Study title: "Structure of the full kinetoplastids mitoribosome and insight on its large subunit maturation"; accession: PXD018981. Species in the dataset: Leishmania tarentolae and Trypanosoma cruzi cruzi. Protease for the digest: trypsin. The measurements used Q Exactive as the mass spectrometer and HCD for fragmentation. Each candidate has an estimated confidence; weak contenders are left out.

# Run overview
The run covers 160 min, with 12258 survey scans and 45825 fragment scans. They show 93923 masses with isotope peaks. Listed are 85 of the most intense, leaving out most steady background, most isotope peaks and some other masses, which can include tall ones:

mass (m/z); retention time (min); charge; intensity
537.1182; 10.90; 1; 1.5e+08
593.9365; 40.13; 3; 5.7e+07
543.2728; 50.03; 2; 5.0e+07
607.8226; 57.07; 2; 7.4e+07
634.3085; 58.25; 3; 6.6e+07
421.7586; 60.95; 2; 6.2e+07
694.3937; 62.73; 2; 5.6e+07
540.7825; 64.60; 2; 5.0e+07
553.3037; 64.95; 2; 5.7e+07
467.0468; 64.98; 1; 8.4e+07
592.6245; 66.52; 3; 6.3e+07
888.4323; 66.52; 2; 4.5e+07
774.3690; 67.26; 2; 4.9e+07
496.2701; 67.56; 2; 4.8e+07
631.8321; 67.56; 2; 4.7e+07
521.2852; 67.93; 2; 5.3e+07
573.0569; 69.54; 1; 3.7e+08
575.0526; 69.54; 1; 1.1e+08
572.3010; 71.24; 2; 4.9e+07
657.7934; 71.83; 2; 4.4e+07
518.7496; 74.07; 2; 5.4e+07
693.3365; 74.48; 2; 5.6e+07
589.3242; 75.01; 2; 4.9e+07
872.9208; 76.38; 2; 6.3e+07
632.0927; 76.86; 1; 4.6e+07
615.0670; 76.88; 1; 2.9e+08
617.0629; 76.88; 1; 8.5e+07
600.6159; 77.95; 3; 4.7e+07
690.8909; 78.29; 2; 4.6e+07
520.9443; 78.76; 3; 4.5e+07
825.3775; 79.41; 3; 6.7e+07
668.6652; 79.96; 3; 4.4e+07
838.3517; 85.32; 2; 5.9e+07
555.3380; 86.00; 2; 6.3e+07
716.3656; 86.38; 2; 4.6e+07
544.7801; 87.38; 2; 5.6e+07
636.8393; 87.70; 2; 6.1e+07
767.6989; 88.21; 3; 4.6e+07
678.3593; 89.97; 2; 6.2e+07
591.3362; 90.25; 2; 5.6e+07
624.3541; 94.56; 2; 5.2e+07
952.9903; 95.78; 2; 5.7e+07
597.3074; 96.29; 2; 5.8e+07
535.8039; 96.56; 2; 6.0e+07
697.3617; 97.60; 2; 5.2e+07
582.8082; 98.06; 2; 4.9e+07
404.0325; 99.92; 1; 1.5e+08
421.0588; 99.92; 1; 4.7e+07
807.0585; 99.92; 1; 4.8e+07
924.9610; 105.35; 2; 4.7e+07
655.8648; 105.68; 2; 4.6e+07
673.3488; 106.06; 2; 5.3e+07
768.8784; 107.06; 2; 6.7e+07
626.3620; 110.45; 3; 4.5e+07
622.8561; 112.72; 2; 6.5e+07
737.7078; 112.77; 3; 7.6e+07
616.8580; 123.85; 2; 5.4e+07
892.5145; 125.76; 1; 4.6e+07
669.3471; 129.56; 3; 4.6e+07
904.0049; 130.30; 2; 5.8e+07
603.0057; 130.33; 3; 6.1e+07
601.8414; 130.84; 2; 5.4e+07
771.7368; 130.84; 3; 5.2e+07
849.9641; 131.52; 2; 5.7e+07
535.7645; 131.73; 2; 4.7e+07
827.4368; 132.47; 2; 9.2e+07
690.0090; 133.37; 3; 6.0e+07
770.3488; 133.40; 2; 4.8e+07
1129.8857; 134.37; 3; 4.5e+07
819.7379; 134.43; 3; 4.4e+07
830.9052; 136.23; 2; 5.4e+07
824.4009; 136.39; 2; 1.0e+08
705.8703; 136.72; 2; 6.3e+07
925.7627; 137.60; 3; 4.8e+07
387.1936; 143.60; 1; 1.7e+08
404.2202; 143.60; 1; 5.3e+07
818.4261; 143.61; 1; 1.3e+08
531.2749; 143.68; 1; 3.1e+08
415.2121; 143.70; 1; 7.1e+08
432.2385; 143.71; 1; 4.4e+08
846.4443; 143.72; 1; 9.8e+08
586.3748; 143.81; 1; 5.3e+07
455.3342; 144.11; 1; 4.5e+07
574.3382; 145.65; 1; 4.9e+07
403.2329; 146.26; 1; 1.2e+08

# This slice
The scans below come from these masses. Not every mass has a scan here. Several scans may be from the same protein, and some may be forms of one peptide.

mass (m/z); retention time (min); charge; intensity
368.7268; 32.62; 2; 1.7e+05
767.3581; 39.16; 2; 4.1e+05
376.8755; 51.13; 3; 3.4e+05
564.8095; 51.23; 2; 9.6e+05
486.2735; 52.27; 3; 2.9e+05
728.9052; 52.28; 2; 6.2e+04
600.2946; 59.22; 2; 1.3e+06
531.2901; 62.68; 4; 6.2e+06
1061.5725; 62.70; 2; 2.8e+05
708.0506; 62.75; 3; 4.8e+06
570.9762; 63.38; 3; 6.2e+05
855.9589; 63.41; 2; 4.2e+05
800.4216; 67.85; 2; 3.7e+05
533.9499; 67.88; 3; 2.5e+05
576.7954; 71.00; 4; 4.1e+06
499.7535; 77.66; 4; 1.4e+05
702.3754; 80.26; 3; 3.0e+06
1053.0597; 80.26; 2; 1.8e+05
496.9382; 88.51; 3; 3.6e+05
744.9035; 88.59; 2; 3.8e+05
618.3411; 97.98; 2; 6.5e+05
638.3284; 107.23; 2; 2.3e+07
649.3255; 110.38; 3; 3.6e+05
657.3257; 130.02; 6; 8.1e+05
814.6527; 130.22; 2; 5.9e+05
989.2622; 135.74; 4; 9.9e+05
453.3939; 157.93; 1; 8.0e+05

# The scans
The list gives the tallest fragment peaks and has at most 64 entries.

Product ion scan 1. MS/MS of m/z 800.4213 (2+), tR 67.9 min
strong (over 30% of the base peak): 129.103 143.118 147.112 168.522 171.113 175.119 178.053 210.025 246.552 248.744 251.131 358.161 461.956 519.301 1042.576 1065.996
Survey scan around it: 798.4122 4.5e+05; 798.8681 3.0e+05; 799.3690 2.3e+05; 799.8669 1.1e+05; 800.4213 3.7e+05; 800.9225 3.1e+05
Peak annotations: 175.119 y1 | 358.161 b3 | 519.301 y4 | 1042.576 y9
Top hit: IEDVTPIPTDSTRR
Probability: 85%
Next best: other - 15%

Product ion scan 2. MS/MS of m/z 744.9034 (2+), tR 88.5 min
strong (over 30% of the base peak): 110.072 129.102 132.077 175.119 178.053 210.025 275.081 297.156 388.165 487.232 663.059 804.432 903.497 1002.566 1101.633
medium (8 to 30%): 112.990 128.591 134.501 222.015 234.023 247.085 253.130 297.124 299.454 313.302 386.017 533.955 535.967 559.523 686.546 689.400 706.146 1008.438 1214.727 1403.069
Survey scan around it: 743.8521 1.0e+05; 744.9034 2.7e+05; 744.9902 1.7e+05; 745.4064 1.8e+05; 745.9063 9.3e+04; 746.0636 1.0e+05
Peak annotations: 175.119 y1 | 247.085 a2 | 275.081 b2 | 388.165 b3 | 487.232 b4 | 689.400 y6 | 804.432 y7 | 903.497 y8 | 1002.566 y9 | 1101.633 y10 | 1214.727 y11
Top hit: NC(+57.02)IVVVDAAPFKR
Probability: 99%
Next best: n/a

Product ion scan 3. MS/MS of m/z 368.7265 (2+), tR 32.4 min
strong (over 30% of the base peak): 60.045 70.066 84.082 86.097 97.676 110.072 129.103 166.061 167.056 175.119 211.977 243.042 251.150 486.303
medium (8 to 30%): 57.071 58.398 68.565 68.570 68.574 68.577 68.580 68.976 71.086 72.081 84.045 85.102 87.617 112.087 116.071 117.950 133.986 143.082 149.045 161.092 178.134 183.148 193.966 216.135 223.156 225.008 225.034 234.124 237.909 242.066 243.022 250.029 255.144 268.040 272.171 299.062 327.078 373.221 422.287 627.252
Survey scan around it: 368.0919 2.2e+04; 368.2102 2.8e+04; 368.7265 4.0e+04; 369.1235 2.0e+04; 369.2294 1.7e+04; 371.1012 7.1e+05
Peak annotations: none
Top hit: unassigned

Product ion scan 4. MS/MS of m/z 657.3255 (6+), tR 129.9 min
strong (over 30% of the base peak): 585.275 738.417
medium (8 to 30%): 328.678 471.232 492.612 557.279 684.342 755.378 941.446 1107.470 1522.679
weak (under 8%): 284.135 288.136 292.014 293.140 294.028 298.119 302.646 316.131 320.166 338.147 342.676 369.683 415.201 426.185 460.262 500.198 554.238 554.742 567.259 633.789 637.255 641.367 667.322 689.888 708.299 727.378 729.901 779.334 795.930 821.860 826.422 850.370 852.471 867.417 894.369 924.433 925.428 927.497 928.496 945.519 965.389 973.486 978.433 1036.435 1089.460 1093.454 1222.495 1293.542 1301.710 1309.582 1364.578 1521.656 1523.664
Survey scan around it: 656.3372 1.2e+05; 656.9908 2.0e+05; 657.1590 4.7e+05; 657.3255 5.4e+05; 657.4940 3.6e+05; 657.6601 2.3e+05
Peak annotations: none
Top hit: no peptide assigned

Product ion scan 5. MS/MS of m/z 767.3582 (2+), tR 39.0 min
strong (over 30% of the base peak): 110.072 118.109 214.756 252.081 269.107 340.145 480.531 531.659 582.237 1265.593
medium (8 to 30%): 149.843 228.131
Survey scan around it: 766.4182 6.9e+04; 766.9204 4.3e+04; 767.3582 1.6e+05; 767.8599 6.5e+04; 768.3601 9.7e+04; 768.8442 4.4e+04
Peak annotations: none
Top hit: no confident match

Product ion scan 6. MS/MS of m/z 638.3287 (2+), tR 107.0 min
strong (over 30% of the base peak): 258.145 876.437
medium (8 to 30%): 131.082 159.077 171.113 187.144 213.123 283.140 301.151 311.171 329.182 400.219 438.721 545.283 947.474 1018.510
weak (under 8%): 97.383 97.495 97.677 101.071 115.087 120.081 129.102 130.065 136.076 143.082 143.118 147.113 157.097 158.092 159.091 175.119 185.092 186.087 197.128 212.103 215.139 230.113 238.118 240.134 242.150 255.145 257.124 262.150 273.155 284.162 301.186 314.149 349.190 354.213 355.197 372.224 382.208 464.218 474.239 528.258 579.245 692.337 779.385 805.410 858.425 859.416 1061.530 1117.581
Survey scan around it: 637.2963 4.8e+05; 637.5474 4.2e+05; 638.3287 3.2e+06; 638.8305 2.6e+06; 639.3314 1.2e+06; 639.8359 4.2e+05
Peak annotations: 115.087 internal AA-28 | 120.081 immonium F | 131.082 a2 | 143.082 internal AA | 143.118 internal AV-28 | 157.097 internal PS-28 | 158.092 y1-17 | 159.077 b2 | 159.091 immonium W | 171.113 internal AV | 175.119 y1 | 185.092 internal PS | 240.134 b3-18 | 242.150 internal AVA | 258.145 b3 | 301.186 a4 | 311.171 b4-18 | 329.182 b4 | 372.224 a5 | 382.208 b5-18 | 400.219 b5 | 438.721 y7^2 | 474.239 y8^2 | 528.258 y4-17 | 545.283 y4 | 779.385 y6 | 858.425 y7-18 | 859.416 y7-17 | 876.437 y7 | 947.474 y8 | 1018.510 y9 | 1117.581 y10
Top hit: SAVAAPSFPSWR
Probability: 99%
Next best: n/a

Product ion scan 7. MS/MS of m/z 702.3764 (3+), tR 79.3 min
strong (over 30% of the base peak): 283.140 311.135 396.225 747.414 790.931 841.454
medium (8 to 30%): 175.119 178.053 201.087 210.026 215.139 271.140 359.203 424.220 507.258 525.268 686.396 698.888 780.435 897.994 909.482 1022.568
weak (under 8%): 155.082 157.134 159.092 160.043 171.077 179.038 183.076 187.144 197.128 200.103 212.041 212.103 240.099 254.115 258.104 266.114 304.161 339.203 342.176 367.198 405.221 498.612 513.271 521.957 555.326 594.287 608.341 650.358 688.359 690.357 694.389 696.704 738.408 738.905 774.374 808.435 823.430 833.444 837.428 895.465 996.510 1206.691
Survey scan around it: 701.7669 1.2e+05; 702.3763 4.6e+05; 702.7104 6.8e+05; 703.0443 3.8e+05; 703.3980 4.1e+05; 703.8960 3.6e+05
Peak annotations: 155.082 a2 | 175.119 y1 | 183.076 b2 | 187.144 internal IT-28 | 197.128 internal IT-18 | 200.103 internal AGA | 212.103 a3 | 215.139 internal IT | 240.099 b3 | 283.140 a4 | 311.135 b4 | 342.176 y3-17 | 359.203 y3 | 396.225 a5 | 424.220 b5 | 507.258 b6-18 | 525.268 b6 | 594.287 b7-18 | 650.358 y13^2 | 686.396 y7 | 696.704 parent-17^3 | 698.888 y14^2 | 738.408 y15-18^2 | 738.905 y15-17^2 | 747.414 y15^2 | 790.931 y16^2 | 841.454 y17^2 | 897.994 y18^2
Top hit: (-17.03)-QAGAITSPPAALRSDAGKAPSR
Probability: 99%
Next best: n/a

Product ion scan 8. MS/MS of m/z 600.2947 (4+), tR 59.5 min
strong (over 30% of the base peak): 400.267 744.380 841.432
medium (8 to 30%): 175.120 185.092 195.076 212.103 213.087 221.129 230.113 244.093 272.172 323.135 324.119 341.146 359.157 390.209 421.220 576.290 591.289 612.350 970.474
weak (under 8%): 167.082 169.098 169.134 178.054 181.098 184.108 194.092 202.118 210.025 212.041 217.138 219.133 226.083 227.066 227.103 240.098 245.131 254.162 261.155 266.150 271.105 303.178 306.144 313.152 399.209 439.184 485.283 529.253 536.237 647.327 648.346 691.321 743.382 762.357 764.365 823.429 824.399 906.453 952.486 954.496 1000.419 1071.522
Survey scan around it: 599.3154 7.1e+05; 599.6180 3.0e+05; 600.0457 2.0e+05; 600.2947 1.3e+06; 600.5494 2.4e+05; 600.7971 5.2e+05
Peak annotations: none
Top hit: no reliable match
Several fragments fit a peptide of similar m/z: QTEPPAWSQR, 2+, precursor 600.29. Ions: 175.120 y1 | 230.113 b2 | 303.178 y2 | 359.157 b3 | 390.209 y3 | 576.290 y4 | 647.327 y5 | 744.380 y6 | 841.432 y7 | 970.474 y8 | 1071.522 y9

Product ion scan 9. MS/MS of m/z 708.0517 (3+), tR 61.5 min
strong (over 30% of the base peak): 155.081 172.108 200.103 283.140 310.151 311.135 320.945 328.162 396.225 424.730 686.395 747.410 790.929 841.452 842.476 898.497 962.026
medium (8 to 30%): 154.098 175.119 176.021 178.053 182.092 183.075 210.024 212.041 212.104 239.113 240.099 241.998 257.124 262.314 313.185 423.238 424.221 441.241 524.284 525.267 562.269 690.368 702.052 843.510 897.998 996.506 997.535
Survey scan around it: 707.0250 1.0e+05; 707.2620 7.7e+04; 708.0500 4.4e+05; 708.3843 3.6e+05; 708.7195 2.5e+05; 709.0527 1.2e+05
Compared with scan 7, the neutral mass is about 17.03 Da heavier. Recurring here: scan 7's y1, y7, y15^2, y16^2, y17^2 and y18^2. Moved by the same mass: that scan's b2 to 200.103, b3 to 257.124, b4 to 328.162, b5 to 441.241.
Peak annotations: 172.108 a2 | 175.119 y1 | 182.092 b2-18 | 183.075 b2-17 | 200.103 b2 | 239.113 b3-18 | 240.099 b3-17 | 257.124 b3 | 310.151 b4-18 | 311.135 b4-17 | 313.185 internal AGAI | 328.162 b4 | 423.238 b5-18 | 424.221 b5-17 | 441.241 b5 | 524.284 b6-18 | 525.267 b6-17 | 686.395 y7 | 690.368 y14-17^2 | 702.052 parent-18^3 | 747.410 y15^2 | 790.929 y16^2 | 841.452 y17^2 | 897.998 y18^2 | 898.497 y18^2 M+1 | 962.026 y20^2 | 997.535 y21^2
Top hit: QAGAITSPPAALRSDAGKAPSR
Probability: 90%
Next best: n/a

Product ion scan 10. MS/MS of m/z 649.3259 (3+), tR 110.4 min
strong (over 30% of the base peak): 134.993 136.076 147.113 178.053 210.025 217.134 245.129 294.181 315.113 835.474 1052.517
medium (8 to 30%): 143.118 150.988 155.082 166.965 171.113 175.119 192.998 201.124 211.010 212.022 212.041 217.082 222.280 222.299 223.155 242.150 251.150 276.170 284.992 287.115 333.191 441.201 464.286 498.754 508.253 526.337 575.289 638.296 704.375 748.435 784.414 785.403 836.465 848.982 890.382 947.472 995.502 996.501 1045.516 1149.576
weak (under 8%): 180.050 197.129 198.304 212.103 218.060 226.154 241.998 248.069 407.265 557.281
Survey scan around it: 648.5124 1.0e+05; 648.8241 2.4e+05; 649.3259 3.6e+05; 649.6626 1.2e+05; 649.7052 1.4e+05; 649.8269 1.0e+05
Peak annotations: none
Top hit: no reliable match
Several fragments fit a peptide of similar m/z: FPGC(+57.02)SVANGLFK, 2+, precursor 648.82. Ions: 147.113 y1 | 245.129 b2 | 294.181 y2 | 407.265 y3 | 464.286 y4 | 748.435 y7 | 890.382 b9 | 995.502 y9 | 1052.517 y10 | 1149.576 y11

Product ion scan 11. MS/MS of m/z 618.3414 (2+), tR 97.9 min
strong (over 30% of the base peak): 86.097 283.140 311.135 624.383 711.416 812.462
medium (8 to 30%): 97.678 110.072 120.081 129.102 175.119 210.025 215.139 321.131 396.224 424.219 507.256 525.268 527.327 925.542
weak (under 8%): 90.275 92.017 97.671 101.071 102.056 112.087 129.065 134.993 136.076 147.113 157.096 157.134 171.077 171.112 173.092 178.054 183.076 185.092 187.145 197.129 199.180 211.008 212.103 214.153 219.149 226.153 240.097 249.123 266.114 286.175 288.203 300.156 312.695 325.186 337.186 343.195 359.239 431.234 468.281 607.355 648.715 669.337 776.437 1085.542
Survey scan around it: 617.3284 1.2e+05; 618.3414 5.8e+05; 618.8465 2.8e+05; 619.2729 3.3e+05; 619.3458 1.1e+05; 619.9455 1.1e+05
Against scan 7, the neutral mass is about 869.44 Da lighter. Shared peaks include that scan's b2, b3, b4, b5, b6 and y1. Moved by the same mass, divided by the ion's charge: that scan's y15^2 to 312.695 (y6^2 here).
Peak annotations: 86.097 immonium L/I | 101.071 immonium Q | 112.087 immonium R-17 | 129.065 internal AG | 157.096 internal SP-28 | 175.119 y1 | 183.076 b2 | 185.092 internal SP | 187.145 internal IT-28 | 197.129 internal IT-18 | 212.103 a3 | 215.139 internal IT | 240.097 b3 | 283.140 a4 | 286.175 internal AIT | 288.203 y2 | 311.135 b4 | 312.695 y6^2 | 337.186 internal PPAA | 343.195 internal GAIT | 359.239 y3 | 396.224 a5 | 424.219 b5 | 507.256 b6-18 | 525.268 b6 | 527.327 y5 | 607.355 y6-17 | 624.383 y6 | 711.416 y7 | 812.462 y8 | 925.542 y9
Top hit: (-17.03)-QAGAITSPPAALR
Probability: 99%
Next best: n/a

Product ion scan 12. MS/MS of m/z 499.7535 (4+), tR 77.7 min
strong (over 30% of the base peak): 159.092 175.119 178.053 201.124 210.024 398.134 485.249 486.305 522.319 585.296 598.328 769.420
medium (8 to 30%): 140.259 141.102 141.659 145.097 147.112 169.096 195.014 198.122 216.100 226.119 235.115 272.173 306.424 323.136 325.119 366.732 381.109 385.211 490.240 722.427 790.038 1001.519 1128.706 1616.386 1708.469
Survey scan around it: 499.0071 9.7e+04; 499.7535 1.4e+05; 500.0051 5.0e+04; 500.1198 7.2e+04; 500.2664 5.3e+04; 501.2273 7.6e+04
Peak annotations: none
Top hit: no confident match

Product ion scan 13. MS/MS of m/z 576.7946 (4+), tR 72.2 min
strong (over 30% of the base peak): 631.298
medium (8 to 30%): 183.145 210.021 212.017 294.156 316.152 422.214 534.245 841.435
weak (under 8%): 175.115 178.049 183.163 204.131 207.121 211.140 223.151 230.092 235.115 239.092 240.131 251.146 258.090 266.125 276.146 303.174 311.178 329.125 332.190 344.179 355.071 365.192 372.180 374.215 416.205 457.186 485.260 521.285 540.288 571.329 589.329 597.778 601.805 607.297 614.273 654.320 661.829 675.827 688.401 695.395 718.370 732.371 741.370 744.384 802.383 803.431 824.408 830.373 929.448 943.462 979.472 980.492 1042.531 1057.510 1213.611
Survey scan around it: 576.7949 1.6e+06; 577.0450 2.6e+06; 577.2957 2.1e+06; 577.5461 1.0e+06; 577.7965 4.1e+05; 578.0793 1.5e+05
Peak annotations: none
Top hit: not identified

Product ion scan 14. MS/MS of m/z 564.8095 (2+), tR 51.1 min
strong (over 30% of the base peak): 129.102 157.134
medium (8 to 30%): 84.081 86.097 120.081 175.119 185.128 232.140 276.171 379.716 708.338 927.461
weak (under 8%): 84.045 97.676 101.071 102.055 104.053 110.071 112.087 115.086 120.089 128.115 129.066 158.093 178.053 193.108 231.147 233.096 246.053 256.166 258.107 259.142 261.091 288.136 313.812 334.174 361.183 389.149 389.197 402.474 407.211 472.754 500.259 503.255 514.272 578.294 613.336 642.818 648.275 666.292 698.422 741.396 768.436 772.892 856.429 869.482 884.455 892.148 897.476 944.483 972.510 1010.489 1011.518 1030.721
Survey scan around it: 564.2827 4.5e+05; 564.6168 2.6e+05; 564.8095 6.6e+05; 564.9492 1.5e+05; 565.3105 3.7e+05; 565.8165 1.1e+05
Peak annotations: 84.045 immonium E-18 | 86.097 immonium L/I | 101.071 immonium Q | 102.055 immonium E | 112.087 immonium R-17 | 157.134 a2 | 158.093 y1-17 | 175.119 y1 | 185.128 b2 | 232.140 y2 | 256.166 b3 | 361.183 y3 | 379.716 y6^2 | 472.754 y8^2 | 500.259 y4-17 | 613.336 y5-17 | 741.396 y6-17 | 768.436 b7 | 856.429 y7-17 | 869.482 a8 | 897.476 b8 | 927.461 y8-17 | 944.483 y8
Top hit: AIADQLREGR
Probability: 99%
Next best: n/a

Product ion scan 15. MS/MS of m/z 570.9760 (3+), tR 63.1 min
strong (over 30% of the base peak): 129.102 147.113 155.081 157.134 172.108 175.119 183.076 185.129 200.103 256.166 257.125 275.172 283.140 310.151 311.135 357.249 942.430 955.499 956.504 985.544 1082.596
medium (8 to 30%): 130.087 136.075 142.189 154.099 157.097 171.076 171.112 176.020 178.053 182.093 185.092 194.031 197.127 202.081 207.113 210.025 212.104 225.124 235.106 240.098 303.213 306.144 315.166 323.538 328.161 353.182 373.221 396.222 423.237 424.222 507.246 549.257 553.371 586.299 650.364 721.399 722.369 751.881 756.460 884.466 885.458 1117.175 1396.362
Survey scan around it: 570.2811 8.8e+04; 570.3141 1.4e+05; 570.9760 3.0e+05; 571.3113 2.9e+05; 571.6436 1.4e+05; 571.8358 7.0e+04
Against scan 9, this peptide measures about 411.23 Da lighter. Recurring here: scan 9's b2, b3 and b4. Shifted by that mass: that scan's y7 to 275.172 (y3 here).
Peak annotations: 129.102 y1-18 | 130.087 y1-17 | 147.113 y1 | 172.108 a2 | 182.093 b2-18 | 183.076 b2-17 | 200.103 b2 | 240.098 b3-17 | 257.125 b3 | 275.172 y3 | 310.151 b4-18 | 311.135 b4-17 | 328.161 b4 | 353.182 internal SPPA | 423.237 b5-18 | 424.222 b5-17 | 985.544 y10 | 1082.596 y11
Top hit: QAGAITSPPAALRSDAGK
Probability: 90%
Next best: n/a
Another precursor seems to contribute: AIAYAFAEKR, 2+, precursor 570.31. Ions: 175.119 y1 | 185.129 b2 | 256.166 b3 | 303.213 y2 | 650.364 y5 | 721.399 y6 | 884.466 y7 | 955.499 y8

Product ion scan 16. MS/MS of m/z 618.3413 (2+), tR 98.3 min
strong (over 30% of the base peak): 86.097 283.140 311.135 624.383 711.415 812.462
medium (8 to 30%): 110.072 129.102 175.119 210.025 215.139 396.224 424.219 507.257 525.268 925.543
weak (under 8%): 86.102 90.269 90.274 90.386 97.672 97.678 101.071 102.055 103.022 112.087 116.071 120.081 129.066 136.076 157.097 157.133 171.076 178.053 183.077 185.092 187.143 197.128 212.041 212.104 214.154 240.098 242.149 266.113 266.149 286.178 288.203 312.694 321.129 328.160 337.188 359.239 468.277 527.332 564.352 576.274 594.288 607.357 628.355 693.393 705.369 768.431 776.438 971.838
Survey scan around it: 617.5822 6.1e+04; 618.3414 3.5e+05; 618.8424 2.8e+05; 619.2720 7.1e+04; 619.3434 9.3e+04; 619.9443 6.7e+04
Same precursor as scan 11 and at about the same time. Shared peaks include that scan's y2, y3, y5, y6, y6^2, y7, y8 and y9.
Peak annotations: 86.097 immonium L/I | 101.071 immonium Q | 112.087 immonium R-17 | 129.066 internal AG | 157.097 internal SP-28 | 175.119 y1 | 183.077 b2 | 185.092 internal SP | 187.143 internal IT-28 | 197.128 internal IT-18 | 212.104 a3 | 215.139 internal IT | 240.098 b3 | 242.149 internal GAI | 266.149 internal PPA | 283.140 a4 | 286.178 internal AIT | 288.203 y2 | 311.135 b4 | 312.694 y6^2 | 337.188 internal PPAA | 359.239 y3 | 396.224 a5 | 424.219 b5 | 507.257 b6-18 | 525.268 b6 | 527.332 y5 | 594.288 b7-18 | 607.357 y6-17 | 624.383 y6 | 711.415 y7 | 812.462 y8 | 925.543 y9
Top hit: (-17.03)-QAGAITSPPAALR
Probability: 99%
Next best: n/a

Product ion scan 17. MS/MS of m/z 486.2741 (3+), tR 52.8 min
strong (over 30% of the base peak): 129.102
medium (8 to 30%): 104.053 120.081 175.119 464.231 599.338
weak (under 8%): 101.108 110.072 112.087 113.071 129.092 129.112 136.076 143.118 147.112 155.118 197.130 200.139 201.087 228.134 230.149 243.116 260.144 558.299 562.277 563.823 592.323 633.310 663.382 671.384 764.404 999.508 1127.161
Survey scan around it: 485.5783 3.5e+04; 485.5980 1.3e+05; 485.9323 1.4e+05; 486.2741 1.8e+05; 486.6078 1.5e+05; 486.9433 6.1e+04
Peak annotations: 101.108 immonium K | 104.053 immonium M | 112.087 immonium R-17 | 129.112 immonium R | 175.119 y1 | 243.116 b2-17 | 260.144 b2 | 558.299 y5 | 563.823 y10^2 | 599.338 y11^2 | 663.382 y12^2 | 671.384 y6
Top hit: MKAELGRLPANTR
Probability: 99%
Next best: n/a

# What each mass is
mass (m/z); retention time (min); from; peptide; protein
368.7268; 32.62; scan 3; unassigned; -
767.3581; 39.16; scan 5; unassigned; -
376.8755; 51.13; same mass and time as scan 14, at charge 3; AIADQLREGR; 40S ribosomal protein S8 (A0A640KH70)
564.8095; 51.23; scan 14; AIADQLREGR; 40S ribosomal protein S8 (A0A640KH70)
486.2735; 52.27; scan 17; MKAELGRLPANTR; 40S ribosomal protein S8 (A0A640KH70)
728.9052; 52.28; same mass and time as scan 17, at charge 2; MKAELGRLPANTR; 40S ribosomal protein S8 (A0A640KH70)
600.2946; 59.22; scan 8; unassigned; -
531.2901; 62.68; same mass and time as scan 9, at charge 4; QAGAITSPPAALRSDAGKAPSR; Trichohyalin (A0A640KG94)
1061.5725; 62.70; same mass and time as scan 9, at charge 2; QAGAITSPPAALRSDAGKAPSR; Trichohyalin (A0A640KG94)
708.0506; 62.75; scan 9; QAGAITSPPAALRSDAGKAPSR; Trichohyalin (A0A640KG94)
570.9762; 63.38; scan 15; QAGAITSPPAALRSDAGK; Trichohyalin (A0A640KG94)
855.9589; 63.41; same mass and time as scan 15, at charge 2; QAGAITSPPAALRSDAGK; Trichohyalin (A0A640KG94)
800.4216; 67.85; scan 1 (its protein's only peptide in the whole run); IEDVTPIPTDSTRR; 40S ribosomal protein S14 (A0A640KJX6) (rests on one peptide)
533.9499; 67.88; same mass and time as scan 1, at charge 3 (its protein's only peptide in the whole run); IEDVTPIPTDSTRR; 40S ribosomal protein S14 (A0A640KJX6) (rests on one peptide)
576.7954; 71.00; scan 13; unassigned; -
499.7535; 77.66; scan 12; unassigned; -
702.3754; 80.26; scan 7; (-17.03)-QAGAITSPPAALRSDAGKAPSR; Trichohyalin (A0A640KG94)
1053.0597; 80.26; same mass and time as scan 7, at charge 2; (-17.03)-QAGAITSPPAALRSDAGKAPSR; Trichohyalin (A0A640KG94)
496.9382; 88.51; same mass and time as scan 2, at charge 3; NC(+57.02)IVVVDAAPFKR; 40S ribosomal protein S8 (A0A640KH70)
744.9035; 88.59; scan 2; NC(+57.02)IVVVDAAPFKR; 40S ribosomal protein S8 (A0A640KH70)
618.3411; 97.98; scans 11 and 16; (-17.03)-QAGAITSPPAALR; Trichohyalin (A0A640KG94)
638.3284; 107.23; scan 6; SAVAAPSFPSWR; Trichohyalin (A0A640KG94)
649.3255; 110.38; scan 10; unassigned; -
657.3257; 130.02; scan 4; unassigned; -
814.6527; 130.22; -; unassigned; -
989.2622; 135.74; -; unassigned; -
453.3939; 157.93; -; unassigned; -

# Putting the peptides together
- Scans 2, 14 and 17: 3 peptides of 40S ribosomal protein S8 (LtaPh_2422421, A0A640KH70). These scans cover residues 25-37, 99-111 and 174-183 of its 222 residues.
- Scans 6, 7, 9, 11, 15 and 16: 4 peptides of Trichohyalin (LtaPh_2210000, A0A640KG94). These scans cover residues 637-658 and 665-676 of its 678 residues.